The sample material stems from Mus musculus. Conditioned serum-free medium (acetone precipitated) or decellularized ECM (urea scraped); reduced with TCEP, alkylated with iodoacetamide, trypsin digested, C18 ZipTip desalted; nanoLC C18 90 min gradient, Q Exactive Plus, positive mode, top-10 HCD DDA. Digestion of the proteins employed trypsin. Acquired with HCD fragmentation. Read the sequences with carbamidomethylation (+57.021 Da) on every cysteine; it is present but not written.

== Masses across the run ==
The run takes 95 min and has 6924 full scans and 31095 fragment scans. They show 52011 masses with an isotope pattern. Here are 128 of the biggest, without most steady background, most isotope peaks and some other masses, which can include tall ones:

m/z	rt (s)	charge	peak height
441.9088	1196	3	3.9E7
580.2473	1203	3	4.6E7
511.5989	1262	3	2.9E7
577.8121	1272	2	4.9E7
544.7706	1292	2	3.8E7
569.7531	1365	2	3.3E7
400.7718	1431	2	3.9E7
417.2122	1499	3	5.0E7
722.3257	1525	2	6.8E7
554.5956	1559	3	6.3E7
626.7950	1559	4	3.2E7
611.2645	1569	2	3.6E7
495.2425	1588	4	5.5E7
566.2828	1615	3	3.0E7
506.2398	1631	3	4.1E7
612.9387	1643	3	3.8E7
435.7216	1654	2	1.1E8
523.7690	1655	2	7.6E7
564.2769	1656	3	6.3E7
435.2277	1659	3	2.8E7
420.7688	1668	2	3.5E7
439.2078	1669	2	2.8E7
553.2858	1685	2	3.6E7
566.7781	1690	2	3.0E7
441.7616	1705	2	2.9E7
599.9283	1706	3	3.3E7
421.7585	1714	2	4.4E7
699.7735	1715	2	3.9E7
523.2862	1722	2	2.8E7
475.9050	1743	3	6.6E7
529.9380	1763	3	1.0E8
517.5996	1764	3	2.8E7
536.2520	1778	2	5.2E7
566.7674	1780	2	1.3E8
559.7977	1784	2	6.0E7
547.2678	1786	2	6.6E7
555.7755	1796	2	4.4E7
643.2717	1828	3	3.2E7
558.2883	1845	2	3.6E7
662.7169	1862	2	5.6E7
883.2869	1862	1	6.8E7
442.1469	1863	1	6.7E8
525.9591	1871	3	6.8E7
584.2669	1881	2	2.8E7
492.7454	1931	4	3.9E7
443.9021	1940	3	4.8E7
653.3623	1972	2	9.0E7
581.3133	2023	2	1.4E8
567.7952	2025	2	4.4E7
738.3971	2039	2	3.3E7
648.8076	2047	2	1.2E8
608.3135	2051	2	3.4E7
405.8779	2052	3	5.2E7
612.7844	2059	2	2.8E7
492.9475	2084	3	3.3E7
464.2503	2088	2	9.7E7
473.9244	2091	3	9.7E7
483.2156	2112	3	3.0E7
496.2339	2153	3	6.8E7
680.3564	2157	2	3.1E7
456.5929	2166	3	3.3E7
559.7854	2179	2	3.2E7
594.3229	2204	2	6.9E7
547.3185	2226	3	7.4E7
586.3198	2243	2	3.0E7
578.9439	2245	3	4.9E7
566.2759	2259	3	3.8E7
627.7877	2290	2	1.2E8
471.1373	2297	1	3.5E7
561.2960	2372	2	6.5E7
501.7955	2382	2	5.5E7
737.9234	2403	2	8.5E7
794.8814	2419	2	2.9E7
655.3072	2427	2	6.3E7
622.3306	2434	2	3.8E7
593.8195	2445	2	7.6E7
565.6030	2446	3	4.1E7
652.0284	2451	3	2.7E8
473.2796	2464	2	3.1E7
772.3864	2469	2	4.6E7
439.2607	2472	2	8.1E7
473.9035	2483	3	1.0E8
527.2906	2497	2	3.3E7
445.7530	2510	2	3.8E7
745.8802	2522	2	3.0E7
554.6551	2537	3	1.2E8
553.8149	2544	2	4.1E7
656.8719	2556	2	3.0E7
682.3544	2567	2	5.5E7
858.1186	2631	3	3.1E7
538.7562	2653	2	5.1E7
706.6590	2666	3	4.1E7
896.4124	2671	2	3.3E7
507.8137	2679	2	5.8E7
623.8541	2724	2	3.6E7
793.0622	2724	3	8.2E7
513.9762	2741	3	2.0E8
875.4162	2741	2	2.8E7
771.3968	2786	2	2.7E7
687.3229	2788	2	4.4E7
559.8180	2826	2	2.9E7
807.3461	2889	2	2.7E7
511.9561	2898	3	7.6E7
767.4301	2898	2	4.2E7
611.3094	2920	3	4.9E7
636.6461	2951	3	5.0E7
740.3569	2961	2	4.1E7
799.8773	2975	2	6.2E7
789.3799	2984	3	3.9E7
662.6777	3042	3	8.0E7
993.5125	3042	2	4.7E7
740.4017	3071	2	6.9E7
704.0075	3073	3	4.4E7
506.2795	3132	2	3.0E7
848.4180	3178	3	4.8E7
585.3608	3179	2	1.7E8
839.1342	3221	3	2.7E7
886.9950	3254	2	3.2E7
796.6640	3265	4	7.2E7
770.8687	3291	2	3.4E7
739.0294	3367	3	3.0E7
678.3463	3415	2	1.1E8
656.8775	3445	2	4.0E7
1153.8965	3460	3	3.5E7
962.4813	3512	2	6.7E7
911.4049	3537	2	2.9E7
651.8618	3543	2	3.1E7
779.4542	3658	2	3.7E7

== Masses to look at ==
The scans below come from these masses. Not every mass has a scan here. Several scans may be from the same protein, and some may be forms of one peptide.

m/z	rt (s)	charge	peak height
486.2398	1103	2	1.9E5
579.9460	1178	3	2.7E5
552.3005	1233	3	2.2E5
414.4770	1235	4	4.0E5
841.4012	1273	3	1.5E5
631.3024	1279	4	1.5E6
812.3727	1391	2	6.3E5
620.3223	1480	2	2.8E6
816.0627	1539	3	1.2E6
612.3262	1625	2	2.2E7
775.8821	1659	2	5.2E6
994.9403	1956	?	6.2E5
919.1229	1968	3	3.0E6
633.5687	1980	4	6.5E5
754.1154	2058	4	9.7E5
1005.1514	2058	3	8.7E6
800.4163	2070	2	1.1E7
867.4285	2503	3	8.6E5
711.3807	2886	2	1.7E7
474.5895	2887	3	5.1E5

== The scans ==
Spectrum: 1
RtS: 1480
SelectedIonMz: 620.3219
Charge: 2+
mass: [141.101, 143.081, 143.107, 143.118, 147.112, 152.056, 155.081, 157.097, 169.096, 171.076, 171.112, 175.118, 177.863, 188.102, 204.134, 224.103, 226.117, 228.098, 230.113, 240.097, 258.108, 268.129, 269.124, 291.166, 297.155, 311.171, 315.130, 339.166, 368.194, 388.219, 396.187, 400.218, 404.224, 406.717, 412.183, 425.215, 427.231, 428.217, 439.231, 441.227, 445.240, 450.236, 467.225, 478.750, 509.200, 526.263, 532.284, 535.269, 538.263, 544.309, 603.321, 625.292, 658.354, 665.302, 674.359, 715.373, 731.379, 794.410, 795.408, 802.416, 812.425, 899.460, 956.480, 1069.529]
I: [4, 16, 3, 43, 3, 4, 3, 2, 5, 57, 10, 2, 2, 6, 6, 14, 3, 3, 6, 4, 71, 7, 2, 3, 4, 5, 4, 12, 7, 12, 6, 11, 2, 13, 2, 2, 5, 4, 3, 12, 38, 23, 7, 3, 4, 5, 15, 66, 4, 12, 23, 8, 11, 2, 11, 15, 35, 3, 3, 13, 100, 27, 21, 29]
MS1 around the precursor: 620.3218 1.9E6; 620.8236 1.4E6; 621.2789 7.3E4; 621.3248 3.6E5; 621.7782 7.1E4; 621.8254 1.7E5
Candidates, best first:
- GLP[Oxidation]GSPGNVGPSGK (prob. 90%)
From: Collagen alpha-2(I) chain (Col1a2, Q01149)
Assigned peaks:
| m/z | ion |
|---|---|
| 812.425 | y9 |
| 258.108 | int P[Oxidation]GS |
| 535.269 | y12^2 |
| 171.076 | int P[Oxidation]G |
| 143.118 | a2 |
| 445.240 | y5 |
| 1069.529 | y12 |
| 899.460 | y10 |
| 450.236 | y10^2 |
| 956.480 | y11 |
| 143.081 | int P[Oxidation]G-CO |
| 715.373 | y8 |
| 406.717 | y9^2 |
| 441.227 | y10-H2O^2 |
| 388.219 | y4 |
| 544.309 | y6 |
| 658.354 | y7 |
| 400.218 | a5 |
| 171.112 | b2 |
| 368.194 | int PGNV |
| 204.134 | y2 |
| 427.231 | y5-H2O |
| 526.263 | y12-H2O^2 |
| 428.217 | b5 |
| 240.097 | int P[Oxidation]GS-H2O |
| 155.081 | int PG |
| 147.112 | y1 |
| 795.408 | b9 |
| 794.410 | y9-H2O |
| 291.166 | y3 |
| 478.750 | y11^2 |
| 269.124 | int PGN |
| 412.183 | int P[Oxidation]GSPG |
| 157.097 | int VG |
| 425.215 | int PGNVG |

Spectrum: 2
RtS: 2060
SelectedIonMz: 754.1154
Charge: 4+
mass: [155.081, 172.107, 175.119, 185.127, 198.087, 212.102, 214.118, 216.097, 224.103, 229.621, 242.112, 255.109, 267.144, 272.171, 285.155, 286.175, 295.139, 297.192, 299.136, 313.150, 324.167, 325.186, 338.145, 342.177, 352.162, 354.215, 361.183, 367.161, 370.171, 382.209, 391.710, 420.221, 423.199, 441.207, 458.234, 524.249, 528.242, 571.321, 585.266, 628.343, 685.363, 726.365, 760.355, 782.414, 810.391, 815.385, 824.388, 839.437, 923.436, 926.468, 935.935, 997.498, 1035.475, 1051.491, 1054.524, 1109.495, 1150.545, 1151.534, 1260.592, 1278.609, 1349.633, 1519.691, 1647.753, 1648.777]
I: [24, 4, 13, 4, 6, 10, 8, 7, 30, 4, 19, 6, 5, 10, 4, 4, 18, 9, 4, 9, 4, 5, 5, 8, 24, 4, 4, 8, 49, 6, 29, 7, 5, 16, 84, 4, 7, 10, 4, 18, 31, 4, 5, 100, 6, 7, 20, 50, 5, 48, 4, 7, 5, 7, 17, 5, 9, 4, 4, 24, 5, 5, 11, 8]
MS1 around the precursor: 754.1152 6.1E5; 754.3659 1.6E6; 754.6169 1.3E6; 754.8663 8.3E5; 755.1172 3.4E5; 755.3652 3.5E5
Candidates, best first:
- GPSGAPGPDGNKGEAGAVGAPGSAGASGPGGLPGER (prob. 99%)
From: Collagen alpha-2(I) chain (Col1a2, Q01149)
Assigned peaks:
| m/z | ion |
|---|---|
| 782.414 | y8 |
| 458.234 | y4 |
| 839.437 | y9 |
| 370.171 | b5 |
| 926.468 | y10 |
| 685.363 | y7 |
| 224.103 | b3-H2O |
| 391.710 | y8^2 |
| 1278.609 | b32^2 |
| 155.081 | b2 |
| 352.162 | b5-H2O |
| 824.388 | b20^2 |
| 242.112 | b3 |
| 628.343 | y6 |
| 1054.524 | y12 |
| 441.207 | y4-NH3 |
| 175.119 | y1 |
| 1647.753 | b20 |
| 212.102 | int GPG |
| 571.321 | y5 |
| 313.150 | int PSGA |
| 342.177 | a5 |
| 214.118 | a3 |
| 367.161 | int PGPD |
| 997.498 | y11 |
| 420.221 | y9^2 |
| 216.097 | int SGA |
| 815.385 | b20-H2O^2 |
| 198.087 | int SGA-H2O |
| 760.355 | b18^2 |
| 325.186 | int VGAP |
| 1035.475 | b12 |
| 1519.691 | b18 |
| 285.155 | int GAVG |
| 299.136 | b4 |
| 524.249 | b7 |
| 361.183 | y3 |
| 935.935 | b23-H2O^2 |
| 229.621 | y4^2 |

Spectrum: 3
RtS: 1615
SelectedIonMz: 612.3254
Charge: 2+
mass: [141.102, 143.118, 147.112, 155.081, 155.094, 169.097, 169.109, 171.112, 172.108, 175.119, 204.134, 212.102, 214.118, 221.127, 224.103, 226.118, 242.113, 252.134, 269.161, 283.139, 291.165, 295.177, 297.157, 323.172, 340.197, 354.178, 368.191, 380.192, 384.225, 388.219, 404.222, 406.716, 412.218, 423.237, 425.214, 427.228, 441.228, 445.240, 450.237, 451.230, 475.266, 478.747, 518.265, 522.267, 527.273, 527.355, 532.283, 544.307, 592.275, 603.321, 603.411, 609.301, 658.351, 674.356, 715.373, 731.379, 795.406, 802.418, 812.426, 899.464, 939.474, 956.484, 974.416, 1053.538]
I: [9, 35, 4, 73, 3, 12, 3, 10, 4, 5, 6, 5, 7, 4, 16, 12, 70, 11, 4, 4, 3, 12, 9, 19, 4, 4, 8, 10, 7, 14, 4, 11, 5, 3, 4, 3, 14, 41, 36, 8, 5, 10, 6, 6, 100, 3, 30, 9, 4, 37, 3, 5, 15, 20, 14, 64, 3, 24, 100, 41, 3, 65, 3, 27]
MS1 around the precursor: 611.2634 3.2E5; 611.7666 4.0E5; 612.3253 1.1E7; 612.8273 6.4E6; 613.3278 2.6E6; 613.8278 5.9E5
Relative to scan 1, this peptide measures about 15.99 Da lighter. Recurring here: scan 1's y7, y8, y9, y9^2, y10, y10^2, y11 and y11^2. Moved by the same mass, divided by the ion's charge: scan 1's b5 to 412.218, y12 to 1053.538, y12^2 to 527.273.
Candidates, best first:
- GLPGSPGNVGPSGK (prob. 99%)
From: Collagen alpha-2(I) chain (Col1a2, Q01149)
Assigned peaks:
| m/z | ion |
|---|---|
| 527.273 | y12^2 |
| 812.426 | y9 |
| 155.081 | int PG |
| 242.113 | int PGS |
| 956.484 | y11 |
| 445.240 | y5 |
| 899.464 | y10 |
| 603.321 | precursor-H2O^2 |
| 450.237 | y10^2 |
| 143.118 | a2 |
| 1053.538 | y12 |
| 224.103 | int PGS-H2O |
| 658.351 | y7 |
| 441.228 | y10-H2O^2 |
| 388.219 | y4 |
| 715.373 | y8 |
| 406.716 | y9^2 |
| 478.747 | y11^2 |
| 171.112 | b2 |
| 544.307 | y6 |
| 368.191 | int PGNV |
| 384.225 | a5 |
| 214.118 | int NV |
| 204.134 | y2 |
| 522.267 | int PGNVGP |
| 518.265 | y12-H2O^2 |
| 412.218 | b5 |
| 425.214 | int PGNVG |
| 147.112 | y1 |
| 427.228 | y5-H2O |
| 795.406 | y9-NH3 |
| 291.165 | y3 |

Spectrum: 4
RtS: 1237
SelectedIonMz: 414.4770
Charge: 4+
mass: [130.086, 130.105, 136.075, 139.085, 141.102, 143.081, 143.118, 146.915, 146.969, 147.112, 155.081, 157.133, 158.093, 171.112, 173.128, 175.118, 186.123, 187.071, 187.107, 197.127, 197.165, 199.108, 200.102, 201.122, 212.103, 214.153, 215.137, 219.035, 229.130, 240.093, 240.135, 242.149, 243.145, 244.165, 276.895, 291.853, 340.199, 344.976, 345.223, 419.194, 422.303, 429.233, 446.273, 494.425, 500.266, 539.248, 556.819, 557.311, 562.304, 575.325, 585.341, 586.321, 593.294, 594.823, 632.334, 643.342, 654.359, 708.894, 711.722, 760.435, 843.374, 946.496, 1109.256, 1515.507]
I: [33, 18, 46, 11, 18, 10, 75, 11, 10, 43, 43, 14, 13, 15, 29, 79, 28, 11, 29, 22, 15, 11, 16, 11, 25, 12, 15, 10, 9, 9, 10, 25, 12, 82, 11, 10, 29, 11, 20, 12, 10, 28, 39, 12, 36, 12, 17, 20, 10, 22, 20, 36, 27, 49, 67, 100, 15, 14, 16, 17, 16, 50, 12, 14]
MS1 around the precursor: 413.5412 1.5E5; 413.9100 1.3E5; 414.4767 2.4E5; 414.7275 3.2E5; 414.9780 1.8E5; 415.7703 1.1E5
Candidates, best first:
- GAAGIPGGKGEKGETGLR (prob. 99%)
From: Collagen alpha-2(I) chain (Col1a2, Q01149)
Assigned peaks:
| m/z | ion |
|---|---|
| 643.342 | y13^2 |
| 175.118 | y1 |
| 632.334 | y6 |
| 946.496 | y9 |
| 594.823 | y12^2 |
| 446.273 | y4 |
| 340.199 | int PGGK |
| 429.233 | y13^3 |
| 242.149 | int AGI |
| 212.103 | int PGG |
| 575.325 | y5 |
| 557.311 | y5-H2O |
| 345.223 | y3 |
| 760.435 | y7 |
| 200.102 | b3 |
| 158.093 | y1-NH3 |
| 243.145 | int GGK |

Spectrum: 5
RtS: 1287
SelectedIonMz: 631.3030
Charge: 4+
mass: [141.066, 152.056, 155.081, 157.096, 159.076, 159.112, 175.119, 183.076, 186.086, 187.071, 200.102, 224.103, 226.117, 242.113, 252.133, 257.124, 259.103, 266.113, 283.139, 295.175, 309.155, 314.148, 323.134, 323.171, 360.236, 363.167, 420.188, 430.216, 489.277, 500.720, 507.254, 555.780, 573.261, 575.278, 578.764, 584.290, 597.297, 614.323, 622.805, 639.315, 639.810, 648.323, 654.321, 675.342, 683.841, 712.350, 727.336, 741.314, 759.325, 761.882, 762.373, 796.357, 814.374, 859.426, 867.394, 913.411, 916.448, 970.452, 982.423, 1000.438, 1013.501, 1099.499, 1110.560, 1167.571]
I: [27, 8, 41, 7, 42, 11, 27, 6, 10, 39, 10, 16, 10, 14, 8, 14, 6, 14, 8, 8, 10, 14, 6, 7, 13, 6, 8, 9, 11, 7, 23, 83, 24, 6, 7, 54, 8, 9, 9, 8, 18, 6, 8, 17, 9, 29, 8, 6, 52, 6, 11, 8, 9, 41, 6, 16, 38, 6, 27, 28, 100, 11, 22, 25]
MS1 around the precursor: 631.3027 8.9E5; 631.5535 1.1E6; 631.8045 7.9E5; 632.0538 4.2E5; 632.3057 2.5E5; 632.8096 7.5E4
Candidates, best first:
- GESGNKGEPGSVGAQGPPGPSGEEGKR (prob. 99%)
From: Collagen alpha-2(I) chain (Col1a2, Q01149)
Assigned peaks:
| m/z | ion |
|---|---|
| 1013.501 | y10 |
| 555.780 | y11^2 |
| 584.290 | y12^2 |
| 759.325 | b8 |
| 159.076 | a2 |
| 155.081 | int PG |
| 859.426 | y8 |
| 187.071 | b2 |
| 916.448 | y9 |
| 712.350 | y15^2 |
| 1000.438 | b11 |
| 982.423 | b11-H2O |
| 175.119 | y1 |
| 1167.571 | y12 |
| 573.261 | b6 |
| 507.254 | y10^2 |
| 1110.560 | y11 |
| 639.810 | y13-NH3^2 |
| 675.342 | y6 |
| 224.103 | int PGS-H2O |
| 257.124 | int GAQ |
| 242.113 | int PGS |
| 314.148 | int GAQG |
| 360.236 | y3 |
| 489.277 | y4 |
| 762.373 | y7 |
| 1099.499 | b12 |
| 186.086 | int QG |
| 200.102 | int AQ |
| 309.155 | int GPPG |
| 683.841 | y14^2 |
| 430.216 | y8^2 |
| 252.133 | int GPP |
| 639.315 | y13-H2O^2 |
| 283.139 | int QGP |
| 157.096 | int VG |
| 500.720 | b11^2 |
| 578.764 | b13^2 |
| 741.314 | b8-H2O |
| 259.103 | int SGN |
| 648.323 | y13^2 |
| 761.882 | y16^2 |

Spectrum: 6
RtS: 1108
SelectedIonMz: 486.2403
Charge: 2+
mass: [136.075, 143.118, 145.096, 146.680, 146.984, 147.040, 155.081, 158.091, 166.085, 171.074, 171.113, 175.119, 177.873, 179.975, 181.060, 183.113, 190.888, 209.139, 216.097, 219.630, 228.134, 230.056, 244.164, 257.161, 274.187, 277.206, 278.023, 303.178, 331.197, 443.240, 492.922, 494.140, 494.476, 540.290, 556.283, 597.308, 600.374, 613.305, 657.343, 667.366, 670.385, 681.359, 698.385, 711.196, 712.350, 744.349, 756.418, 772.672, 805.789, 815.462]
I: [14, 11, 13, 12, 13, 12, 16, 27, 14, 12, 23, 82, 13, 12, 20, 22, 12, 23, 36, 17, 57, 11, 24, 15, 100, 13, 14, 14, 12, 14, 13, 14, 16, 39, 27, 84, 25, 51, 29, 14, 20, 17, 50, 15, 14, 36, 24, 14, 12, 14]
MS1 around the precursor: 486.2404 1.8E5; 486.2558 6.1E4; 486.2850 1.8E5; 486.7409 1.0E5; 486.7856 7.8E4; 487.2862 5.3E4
Candidates, best first:
- AGVM[Oxidation]GPPGNR (prob. 99%)
From: Collagen alpha-2(I) chain (Col1a2, Q01149)
Assigned peaks:
| m/z | ion |
|---|---|
| 597.308 | y6 |
| 175.119 | y1 |
| 228.134 | b3 |
| 540.290 | y5 |
| 744.349 | y7 |
| 158.091 | y1-NH3 |
| 443.240 | y4 |

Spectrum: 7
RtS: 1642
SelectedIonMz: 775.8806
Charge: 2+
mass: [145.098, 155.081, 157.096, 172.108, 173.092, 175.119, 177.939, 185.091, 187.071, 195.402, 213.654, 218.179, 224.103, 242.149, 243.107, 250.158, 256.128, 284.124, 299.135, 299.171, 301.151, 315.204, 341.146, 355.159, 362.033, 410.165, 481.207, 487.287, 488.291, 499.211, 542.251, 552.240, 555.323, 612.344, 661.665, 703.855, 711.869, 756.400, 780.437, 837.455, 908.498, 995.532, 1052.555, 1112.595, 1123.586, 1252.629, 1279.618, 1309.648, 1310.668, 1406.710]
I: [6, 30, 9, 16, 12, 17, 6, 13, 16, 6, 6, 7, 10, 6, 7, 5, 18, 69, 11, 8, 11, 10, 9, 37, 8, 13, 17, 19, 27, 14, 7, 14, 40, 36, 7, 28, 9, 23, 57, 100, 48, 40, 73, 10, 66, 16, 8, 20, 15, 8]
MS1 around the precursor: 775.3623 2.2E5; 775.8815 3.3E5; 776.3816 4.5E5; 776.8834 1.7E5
Candidates, best first:
- GSPGEAGSAGPAGPP[Oxidation]GLR (prob. 70%)
From: Collagen alpha-2(I) chain (Col1a2, Q01149), if the peptide is right
Assigned peaks:
| m/z | ion |
|---|---|
| 837.455 | y9 |
| 1052.555 | y12 |
| 284.124 | int PGE |
| 1123.586 | y13 |
| 780.437 | y8 |
| 908.498 | y10 |
| 995.532 | y11 |
| 555.323 | y5 |
| 355.159 | int PGEA |
| 612.344 | y6 |
| 155.081 | int PG |
| 703.855 | y16^2 |
| 1309.648 | y15 |
| 175.119 | y1 |
| 481.207 | b6-H2O |
| 1252.629 | y14 |
| 187.071 | int GE |
| 499.211 | b6 |
| 185.091 | int SP |
| 410.165 | b5-H2O |
| 299.135 | b4 |
| 224.103 | b3-H2O |
| 157.096 | int SP-CO |
| 1406.710 | y16 |

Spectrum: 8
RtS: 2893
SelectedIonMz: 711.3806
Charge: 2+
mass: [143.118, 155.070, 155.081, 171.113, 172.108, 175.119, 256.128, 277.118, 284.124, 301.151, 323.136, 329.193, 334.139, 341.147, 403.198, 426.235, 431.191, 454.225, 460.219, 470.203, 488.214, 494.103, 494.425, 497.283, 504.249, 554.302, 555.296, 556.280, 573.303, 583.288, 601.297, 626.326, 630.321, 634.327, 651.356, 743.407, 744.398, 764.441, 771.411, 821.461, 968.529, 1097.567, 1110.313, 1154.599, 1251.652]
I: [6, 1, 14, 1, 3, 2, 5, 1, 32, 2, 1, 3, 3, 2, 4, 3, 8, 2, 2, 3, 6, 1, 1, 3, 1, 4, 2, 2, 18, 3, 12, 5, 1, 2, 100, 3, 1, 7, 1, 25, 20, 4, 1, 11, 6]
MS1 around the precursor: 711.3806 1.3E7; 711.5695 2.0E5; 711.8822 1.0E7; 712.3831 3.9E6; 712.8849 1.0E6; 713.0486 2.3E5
Candidates, best first:
- GLPGEFGLPGPAGPR (prob. 99%)
From: Collagen alpha-2(I) chain (Col1a2, Q01149)
Assigned peaks:
| m/z | ion |
|---|---|
| 651.356 | y7 |
| 284.124 | int PGE |
| 821.461 | y9 |
| 968.529 | y10 |
| 573.303 | a6 |
| 155.081 | int PG |
| 601.297 | b6 |
| 1154.599 | y12 |
| 431.191 | int PGEF |
| 764.441 | y8 |
| 143.118 | a2 |
| 488.214 | int PGEFG |
| 1251.652 | y13 |
| 626.326 | y13^2 |
| 1097.567 | y11 |
| 554.302 | y6 |
| 334.139 | int GEF |
| 583.288 | b6-H2O |
| 329.193 | y3 |
| 497.283 | y5 |
| 426.235 | a5 |
| 454.225 | b5 |
| 634.327 | y7-NH3 |
| 175.119 | y1 |
| 171.113 | b2 |
| 277.118 | int EF |

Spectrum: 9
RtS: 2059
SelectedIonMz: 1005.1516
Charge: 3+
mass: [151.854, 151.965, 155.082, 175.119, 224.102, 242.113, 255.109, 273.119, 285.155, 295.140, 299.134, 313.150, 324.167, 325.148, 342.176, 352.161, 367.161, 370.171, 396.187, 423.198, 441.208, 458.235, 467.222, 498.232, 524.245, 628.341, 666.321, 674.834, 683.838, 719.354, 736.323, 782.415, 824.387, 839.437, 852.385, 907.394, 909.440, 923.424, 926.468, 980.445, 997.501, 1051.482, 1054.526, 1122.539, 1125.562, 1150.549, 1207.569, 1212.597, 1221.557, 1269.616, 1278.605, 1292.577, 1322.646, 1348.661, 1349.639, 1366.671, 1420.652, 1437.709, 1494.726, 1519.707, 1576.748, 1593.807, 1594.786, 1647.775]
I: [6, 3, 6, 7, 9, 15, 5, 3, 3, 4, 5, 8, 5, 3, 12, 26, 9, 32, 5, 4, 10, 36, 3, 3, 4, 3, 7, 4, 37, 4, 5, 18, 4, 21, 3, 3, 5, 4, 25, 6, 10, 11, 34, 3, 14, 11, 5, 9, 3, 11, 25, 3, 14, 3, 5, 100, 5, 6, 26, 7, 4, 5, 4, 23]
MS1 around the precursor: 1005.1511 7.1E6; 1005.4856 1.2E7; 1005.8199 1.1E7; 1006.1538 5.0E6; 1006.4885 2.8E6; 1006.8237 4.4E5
Same neutral mass as scan 2, at another charge and at about the same time. The peaks in common include scan 2's y1, y4, y6, y8, y9, y10, y11 and y12.
Candidates, best first:
- GPSGAPGPDGNKGEAGAVGAPGSAGASGPGGLPGER (prob. 99%)
From: Collagen alpha-2(I) chain (Col1a2, Q01149)
Assigned peaks:
| m/z | ion |
|---|---|
| 1366.671 | y16 |
| 683.838 | y16^2 |
| 458.235 | y4 |
| 1054.526 | y12 |
| 370.171 | b5 |
| 1494.726 | y18 |
| 352.161 | b5-H2O |
| 926.468 | y10 |
| 1278.605 | b32^2 |
| 1647.775 | b20 |
| 839.437 | y9 |
| 782.415 | y8 |
| 242.113 | b3 |
| 1322.646 | y31^2 |
| 1125.562 | y13 |
| 342.176 | a5 |
| 1269.616 | y15 |
| 997.501 | y11 |
| 441.208 | y4-NH3 |
| 367.161 | int PGPD |
| 224.102 | b3-H2O |
| 1212.597 | y14 |
| 313.150 | int PSGA |
| 1519.707 | b18 |
| 175.119 | y1 |
| 1437.709 | y17 |
| 155.082 | b2 |
| 1593.807 | y19 |
| 1349.639 | y16-NH3 |
| 909.440 | y10-NH3 |
| 736.323 | b9 |
| 1420.652 | b17 |
| 299.134 | b4 |
| 524.245 | b7 |
| 1576.748 | b19 |
| 674.834 | y16-H2O^2 |
| 824.387 | b20^2 |
| 719.354 | y17^2 |
| 285.155 | int GAVG |
| 1292.577 | b15 |
| 1348.661 | y16-H2O |
| 467.222 | b6 |
| 1221.557 | b14 |
| 273.119 | int GSAG |
| 907.394 | b11 |
| 628.341 | y6 |

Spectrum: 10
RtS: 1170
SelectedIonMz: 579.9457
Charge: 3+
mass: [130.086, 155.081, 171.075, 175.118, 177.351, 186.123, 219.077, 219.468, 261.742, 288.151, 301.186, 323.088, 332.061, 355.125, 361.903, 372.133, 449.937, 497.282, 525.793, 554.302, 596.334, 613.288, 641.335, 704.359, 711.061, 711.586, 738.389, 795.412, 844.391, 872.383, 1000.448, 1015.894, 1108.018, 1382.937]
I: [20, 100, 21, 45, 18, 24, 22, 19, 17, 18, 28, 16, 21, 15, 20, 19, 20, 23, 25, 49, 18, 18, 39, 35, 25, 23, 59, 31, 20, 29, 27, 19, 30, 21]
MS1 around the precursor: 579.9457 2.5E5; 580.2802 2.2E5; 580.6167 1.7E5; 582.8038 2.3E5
Candidates, best first:
- ASGDRGEAGAAGPSGPAGPR (prob. 90%)
From: Collagen alpha-2(I) chain (Col1a2, Q01149)
Assigned peaks:
| m/z | ion |
|---|---|
| 738.389 | y8 |
| 554.302 | y6 |
| 175.118 | y1 |
| 641.335 | y7 |
| 704.359 | y16^2 |
| 795.412 | y9 |
| 872.383 | b10 |
| 1000.448 | b12 |
| 497.282 | y5 |
| 844.391 | a10 |

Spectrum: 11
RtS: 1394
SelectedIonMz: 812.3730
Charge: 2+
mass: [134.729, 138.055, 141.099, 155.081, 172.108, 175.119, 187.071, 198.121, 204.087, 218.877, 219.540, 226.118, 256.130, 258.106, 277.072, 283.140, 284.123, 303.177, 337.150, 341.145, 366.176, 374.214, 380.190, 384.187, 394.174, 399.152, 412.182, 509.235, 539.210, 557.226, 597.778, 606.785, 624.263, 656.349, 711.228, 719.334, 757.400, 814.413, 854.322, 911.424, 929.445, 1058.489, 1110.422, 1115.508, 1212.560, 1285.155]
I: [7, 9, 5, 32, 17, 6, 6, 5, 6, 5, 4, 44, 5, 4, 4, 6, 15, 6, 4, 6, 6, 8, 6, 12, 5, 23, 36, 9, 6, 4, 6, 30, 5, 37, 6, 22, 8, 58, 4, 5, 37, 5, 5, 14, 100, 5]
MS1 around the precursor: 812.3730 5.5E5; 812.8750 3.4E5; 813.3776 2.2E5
Candidates, best first:
- GEPGAPGEN[Deamidated]GTPGQAGAR (prob. 99%)
From: Collagen alpha-2(I) chain (Col1a2, Q01149)
Assigned peaks:
| m/z | ion |
|---|---|
| 1212.560 | y13 |
| 814.413 | y9 |
| 226.118 | int PGA |
| 929.445 | y10 |
| 656.349 | y7 |
| 412.182 | b5 |
| 155.081 | int PG |
| 606.785 | y13^2 |
| 399.152 | int PGEN[Deamidated] |
| 719.334 | y16^2 |
| 284.123 | b3 |
| 1115.508 | y12 |
| 384.187 | a5 |
| 509.235 | b6 |
| 757.400 | y8 |
| 374.214 | y4 |
| 283.140 | int PGQ |
| 597.778 | y13-H2O^2 |
| 187.071 | b2 |
| 175.119 | y1 |
| 380.190 | int PGAPG |
| 303.177 | y3 |
| 341.145 | b4 |
| 911.424 | y10-H2O |
| 1058.489 | y11 |
| 394.174 | b5-H2O |
| 256.130 | a3 |

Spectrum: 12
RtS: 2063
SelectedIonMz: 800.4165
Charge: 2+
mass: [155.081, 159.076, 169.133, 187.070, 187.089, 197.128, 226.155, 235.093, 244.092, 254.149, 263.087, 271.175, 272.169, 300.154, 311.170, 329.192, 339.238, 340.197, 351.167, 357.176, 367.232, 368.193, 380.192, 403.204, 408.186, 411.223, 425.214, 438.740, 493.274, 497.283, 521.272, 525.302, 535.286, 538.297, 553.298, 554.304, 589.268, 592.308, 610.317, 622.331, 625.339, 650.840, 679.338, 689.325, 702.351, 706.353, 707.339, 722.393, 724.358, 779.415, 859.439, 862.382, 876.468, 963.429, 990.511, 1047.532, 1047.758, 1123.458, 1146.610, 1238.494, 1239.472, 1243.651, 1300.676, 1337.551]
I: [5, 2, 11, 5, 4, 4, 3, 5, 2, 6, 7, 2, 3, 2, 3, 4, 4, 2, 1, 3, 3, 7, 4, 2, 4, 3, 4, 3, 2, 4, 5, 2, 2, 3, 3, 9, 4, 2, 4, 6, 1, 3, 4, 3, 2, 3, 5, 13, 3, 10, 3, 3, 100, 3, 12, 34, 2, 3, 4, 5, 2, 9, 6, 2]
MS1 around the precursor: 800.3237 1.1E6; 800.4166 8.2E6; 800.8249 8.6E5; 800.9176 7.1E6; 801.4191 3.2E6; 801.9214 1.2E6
Candidates, best first:
- GELGPVGNPGPAGPAGPR (prob. 99%)
From: Collagen alpha-2(I) chain (Col1a2, Q01149)
Assigned peaks:
| m/z | ion |
|---|---|
| 876.468 | y10 |
| 1047.532 | y12 |
| 722.393 | y8 |
| 990.511 | y11 |
| 169.133 | int PV-CO |
| 779.415 | y9 |
| 1243.651 | y14 |
| 554.304 | y6 |
| 368.193 | int PVGN |
| 622.331 | y14^2 |
| 254.149 | int GPV |
| 1300.676 | y15 |
| 155.081 | int GP |
| 707.339 | b8-NH3 |
| 187.070 | b2 |
| 380.192 | int PGPAG |
| 1146.610 | y13 |
| 497.283 | y5 |
| 197.128 | int PV |
| 329.192 | y3 |
| 610.317 | b7 |
| 553.298 | b6 |
| 438.740 | y10^2 |
| 724.358 | b8 |
| 357.176 | b4 |
| 650.840 | y15^2 |
| 311.170 | int GPVG |
| 859.439 | y10-NH3 |
| 706.353 | b8-H2O |
| 272.169 | y2 |
| 367.232 | int LGPV |
| 525.302 | a6 |
| 535.286 | b6-H2O |
| 300.154 | b3 |
| 159.076 | a2 |
| 592.308 | b7-H2O |
| 625.339 | y7 |

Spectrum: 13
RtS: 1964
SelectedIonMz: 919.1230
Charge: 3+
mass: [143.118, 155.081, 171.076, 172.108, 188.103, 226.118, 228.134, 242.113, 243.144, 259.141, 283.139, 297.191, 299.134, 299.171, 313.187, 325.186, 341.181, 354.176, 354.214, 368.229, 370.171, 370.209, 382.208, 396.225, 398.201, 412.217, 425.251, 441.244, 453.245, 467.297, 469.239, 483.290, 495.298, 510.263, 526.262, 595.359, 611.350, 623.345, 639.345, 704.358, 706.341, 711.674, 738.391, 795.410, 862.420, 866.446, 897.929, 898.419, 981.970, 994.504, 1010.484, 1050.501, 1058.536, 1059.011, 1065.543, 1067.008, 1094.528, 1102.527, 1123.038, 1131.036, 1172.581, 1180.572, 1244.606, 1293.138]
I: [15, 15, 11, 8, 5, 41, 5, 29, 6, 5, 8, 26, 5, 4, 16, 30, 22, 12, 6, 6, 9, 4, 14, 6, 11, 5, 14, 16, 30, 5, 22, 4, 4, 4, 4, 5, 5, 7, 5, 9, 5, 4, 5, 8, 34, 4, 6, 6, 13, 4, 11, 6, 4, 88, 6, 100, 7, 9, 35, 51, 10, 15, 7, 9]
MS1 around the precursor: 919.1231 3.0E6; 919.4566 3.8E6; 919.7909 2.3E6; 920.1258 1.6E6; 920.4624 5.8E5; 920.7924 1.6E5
Relative to scan 10, the neutral mass is about 1017.53 Da heavier. The peaks in common include scan 10's y8, y9 and y16^2.
Candidates, best first:
- GIPGAVGAP[Oxidation]GPAGASGDRGEAGAAGPSGPAGPR (prob. 65%)
From: Collagen alpha-2(I) chain (Col1a2, Q01149), if the peptide is right
Assigned peaks:
| m/z | ion |
|---|---|
| 1067.008 | y25^2 |
| 1131.036 | y27^2 |
| 226.118 | int PGA |
| 862.420 | y31^3 |
| 453.245 | int PGAVGA |
| 325.186 | b4 |
| 242.113 | int GAP[Oxidation] |
| 297.191 | a4 |
| 341.181 | int VGAP[Oxidation] |
| 1180.572 | y28^2 |
| 143.118 | a2 |
| 382.208 | int PGAVG |
| 981.970 | y23^2 |
| 1010.484 | y24^2 |
| 704.358 | y16^2 |
| 1102.527 | y26^2 |
| 1293.138 | y31^2 |
| 283.139 | int GPAG |
| 795.410 | y9 |
| 623.345 | b8 |
| 1244.606 | y30^2 |
| 396.225 | b5 |
| 1065.543 | y13 |
| 897.929 | y21^2 |
| 368.229 | a5 |
| 738.391 | y8 |
| 467.297 | a6 |
| 299.134 | int GAP[Oxidation]G |
| 595.359 | a8 |
| 228.134 | int GAV |
| 866.446 | y10 |
| 994.504 | y12 |
| 299.171 | int AVGA |
| 495.298 | b6 |

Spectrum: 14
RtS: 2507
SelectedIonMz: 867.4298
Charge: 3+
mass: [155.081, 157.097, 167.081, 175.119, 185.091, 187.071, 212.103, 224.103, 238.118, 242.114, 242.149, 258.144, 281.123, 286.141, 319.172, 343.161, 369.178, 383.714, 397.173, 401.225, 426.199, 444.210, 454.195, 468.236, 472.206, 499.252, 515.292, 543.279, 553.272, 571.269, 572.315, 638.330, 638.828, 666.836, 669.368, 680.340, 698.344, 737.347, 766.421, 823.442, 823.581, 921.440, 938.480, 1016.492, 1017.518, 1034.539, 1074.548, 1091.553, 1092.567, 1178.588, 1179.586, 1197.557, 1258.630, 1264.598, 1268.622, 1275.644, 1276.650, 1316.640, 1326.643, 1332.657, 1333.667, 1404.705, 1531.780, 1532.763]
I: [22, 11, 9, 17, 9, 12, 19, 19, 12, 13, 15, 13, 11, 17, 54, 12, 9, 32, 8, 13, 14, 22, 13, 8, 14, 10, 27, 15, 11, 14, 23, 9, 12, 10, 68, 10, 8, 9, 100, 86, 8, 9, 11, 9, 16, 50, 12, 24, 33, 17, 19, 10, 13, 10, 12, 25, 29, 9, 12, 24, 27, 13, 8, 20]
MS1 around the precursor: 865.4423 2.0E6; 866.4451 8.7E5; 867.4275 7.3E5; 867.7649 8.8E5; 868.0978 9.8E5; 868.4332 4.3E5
Candidates, best first:
- GEN[Deamidated]GIVGPTGSVGAAGPSGPNGPPGPVGSR (prob. 95%)
From: Collagen alpha-2(I) chain (Col1a2, Q01149)
Assigned peaks:
| m/z | ion |
|---|---|
| 766.421 | y8 |
| 823.442 | y9 |
| 669.368 | y7 |
| 319.172 | y3 |
| 1034.539 | y11 |
| 383.714 | y8^2 |
| 1276.650 | y14+i |
| 1333.667 | y15+i |
| 515.292 | y5 |
| 1275.644 | y14 |
| 1091.553 | y12 |
| 1332.657 | y15 |
| 572.315 | y6 |
| 155.081 | int GP |
| 444.210 | a5 |
| 1179.586 | y13+i |
| 212.103 | int PN |
| 224.103 | int GPS-H2O |
| 175.119 | y1 |
| 286.141 | int N[Deamidated]GI |
| 1178.588 | y13 |
| 1017.518 | y11-NH3 |
| 543.279 | a6 |
| 472.206 | b5 |
| 571.269 | b6 |
| 454.195 | b5-H2O |
| 1258.630 | y14-NH3 |
| 242.114 | int GPS |
| 343.161 | int PTGS |
| 187.071 | b2 |
| 638.828 | y14^2+i |
| 1268.622 | b15 |
| 938.480 | y22^2 |
| 157.097 | int VG |
| 499.252 | int PTGSVG |
| 666.836 | y15^2 |
| 638.330 | y14^2 |
| 185.091 | int PS |
| 167.081 | int PS-H2O |

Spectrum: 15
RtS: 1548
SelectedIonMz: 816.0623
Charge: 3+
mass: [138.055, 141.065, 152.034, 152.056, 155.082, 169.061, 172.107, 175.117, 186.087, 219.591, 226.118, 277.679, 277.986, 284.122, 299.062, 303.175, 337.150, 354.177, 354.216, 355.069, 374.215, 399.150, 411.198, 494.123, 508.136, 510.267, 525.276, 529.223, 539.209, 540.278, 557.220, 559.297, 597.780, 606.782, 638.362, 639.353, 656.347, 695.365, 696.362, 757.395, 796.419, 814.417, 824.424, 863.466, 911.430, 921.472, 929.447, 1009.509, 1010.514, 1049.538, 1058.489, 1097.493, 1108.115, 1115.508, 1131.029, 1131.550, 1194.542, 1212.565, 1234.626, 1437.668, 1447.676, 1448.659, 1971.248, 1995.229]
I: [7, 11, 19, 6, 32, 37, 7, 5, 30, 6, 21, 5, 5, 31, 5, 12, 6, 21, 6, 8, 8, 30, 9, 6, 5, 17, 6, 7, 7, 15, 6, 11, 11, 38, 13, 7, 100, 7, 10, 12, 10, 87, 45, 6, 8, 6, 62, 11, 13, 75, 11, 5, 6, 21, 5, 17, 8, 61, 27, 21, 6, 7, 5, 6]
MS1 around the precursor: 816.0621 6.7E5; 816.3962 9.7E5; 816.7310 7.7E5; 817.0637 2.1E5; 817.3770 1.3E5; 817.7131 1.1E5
Relative to scan 11, the neutral mass is about 822.43 Da heavier. The peaks in common include scan 11's y7, y8, y9, y10, y11, y12, y13 and y13^2. Moved by the same mass: scan 11's b2 to 1009.509 (b11 here), b5 to 1234.626 (b14 here).
Candidates, best first:
- GQPGAQGVKGEPGAPGEN[Deamidated]GTPGQAGAR (prob. 98%)
From: Collagen alpha-2(I) chain (Col1a2, Q01149)
Assigned peaks:
| m/z | ion |
|---|---|
| 656.347 | y7 |
| 814.417 | y9 |
| 929.447 | y10 |
| 1212.565 | y13 |
| 606.782 | y13^2 |
| 169.061 | b2-NH3 |
| 155.082 | int PG |
| 284.122 | int GEP |
| 186.087 | b2 |
| 399.150 | int PGEN[Deamidated] |
| 1234.626 | b14 |
| 354.177 | int QPGA |
| 1115.508 | y12 |
| 226.118 | int QP |
| 1437.668 | y16 |
| 510.267 | int PGAQGV |
| 1010.514 | b11+i |
| 303.175 | y3 |
| 757.395 | y8 |
| 559.297 | y6 |
| 1058.489 | y11 |
| 597.780 | y13-H2O^2 |
| 1009.509 | b11 |
| 796.419 | y9-H2O |
| 411.198 | b5 |
| 1194.542 | y13-H2O |
| 911.430 | y10-H2O |
| 374.215 | y4 |
| 557.220 | int PGEN[Deamidated]GT |
| 175.117 | y1 |
| 1097.493 | y12-H2O |

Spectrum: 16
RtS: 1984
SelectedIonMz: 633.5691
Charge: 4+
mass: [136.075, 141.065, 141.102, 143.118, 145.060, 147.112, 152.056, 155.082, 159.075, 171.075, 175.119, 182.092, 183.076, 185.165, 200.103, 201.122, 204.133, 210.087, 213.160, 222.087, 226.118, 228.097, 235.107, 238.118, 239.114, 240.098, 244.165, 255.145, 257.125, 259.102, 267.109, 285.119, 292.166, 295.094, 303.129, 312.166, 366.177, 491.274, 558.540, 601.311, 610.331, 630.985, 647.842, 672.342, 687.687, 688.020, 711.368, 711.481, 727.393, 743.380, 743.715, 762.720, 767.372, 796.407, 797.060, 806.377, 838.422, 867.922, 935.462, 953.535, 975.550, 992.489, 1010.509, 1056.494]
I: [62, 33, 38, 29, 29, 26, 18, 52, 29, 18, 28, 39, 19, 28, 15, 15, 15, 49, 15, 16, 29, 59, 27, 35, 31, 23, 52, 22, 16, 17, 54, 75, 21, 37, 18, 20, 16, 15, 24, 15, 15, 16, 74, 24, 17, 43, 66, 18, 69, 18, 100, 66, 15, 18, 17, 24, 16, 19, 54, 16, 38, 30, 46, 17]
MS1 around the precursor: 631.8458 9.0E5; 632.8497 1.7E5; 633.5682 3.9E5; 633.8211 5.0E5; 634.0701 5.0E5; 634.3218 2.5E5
Candidates, best first:
- GSTGPAGIRGPNGDAGRPGEPGLMGPR (prob. 90%)
From: Collagen alpha-2(I) chain (Col1a2, Q01149)
Assigned peaks:
| m/z | ion |
|---|---|
| 743.715 | y23^3 |
| 285.119 | b4-H2O |
| 647.842 | y13^2 |
| 727.393 | y7 |
| 711.368 | y22^3 |
| 762.720 | y24^3 |
| 228.097 | b3-H2O |
| 1010.509 | y10 |
| 992.489 | y10-H2O |
| 145.060 | b2 |
| 226.118 | int GPA |
| 175.119 | y1 |
| 255.145 | y2-NH3 |
| 312.166 | y3-NH3 |
| 867.922 | y18^2 |
| 796.407 | y25^3 |
| 303.129 | b4 |
| 687.687 | y21^3 |
| 838.422 | b19^2 |
| 630.985 | y19^3 |

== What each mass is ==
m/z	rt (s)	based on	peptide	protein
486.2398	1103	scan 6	AGVM[Oxidation]GPPGNR	Col1a2
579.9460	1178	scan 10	ASGDRGEAGAAGPSGPAGPR	Col1a2
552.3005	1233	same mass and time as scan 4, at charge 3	GAAGIPGGKGEKGETGLR	Col1a2
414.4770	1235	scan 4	GAAGIPGGKGEKGETGLR	Col1a2
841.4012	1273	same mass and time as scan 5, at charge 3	GESGNKGEPGSVGAQGPPGPSGEEGKR	Col1a2
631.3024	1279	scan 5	GESGNKGEPGSVGAQGPPGPSGEEGKR	Col1a2
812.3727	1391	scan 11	GEPGAPGEN[Deamidated]GTPGQAGAR	Col1a2
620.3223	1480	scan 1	GLP[Oxidation]GSPGNVGPSGK	Col1a2
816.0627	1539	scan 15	GQPGAQGVKGEPGAPGEN[Deamidated]GTPGQAGAR	Col1a2
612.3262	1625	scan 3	GLPGSPGNVGPSGK	Col1a2
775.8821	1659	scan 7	GSPGEAGSAGPAGPP[Oxidation]GLR (uncertain)	Col1a2, if the peptide is right
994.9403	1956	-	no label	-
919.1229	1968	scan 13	GIPGAVGAP[Oxidation]GPAGASGDRGEAGAAGPSGPAGPR (uncertain)	Col1a2, if the peptide is right
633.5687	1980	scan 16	GSTGPAGIRGPNGDAGRPGEPGLMGPR	Col1a2
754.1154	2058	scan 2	GPSGAPGPDGNKGEAGAVGAPGSAGASGPGGLPGER	Col1a2
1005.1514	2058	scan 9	GPSGAPGPDGNKGEAGAVGAPGSAGASGPGGLPGER	Col1a2
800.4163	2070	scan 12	GELGPVGNPGPAGPAGPR	Col1a2
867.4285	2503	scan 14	GEN[Deamidated]GIVGPTGSVGAAGPSGPNGPPGPVGSR	Col1a2
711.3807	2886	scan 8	GLPGEFGLPGPAGPR	Col1a2
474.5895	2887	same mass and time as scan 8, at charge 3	GLPGEFGLPGPAGPR	Col1a2

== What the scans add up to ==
- Scans 1, 2, 3, 4, 5, 6, 8, 9, 10, 11, 12, 14, 15 and 16: 12 peptides of Collagen alpha-2(I) chain (Col1a2, Q01149). These scans cover residues 196-222, 271-288, 361-387, 420-470, 580-594, 616-669, 695-714 and 754-783 of its 1372 residues. Scans 7 and 13 may belong here too.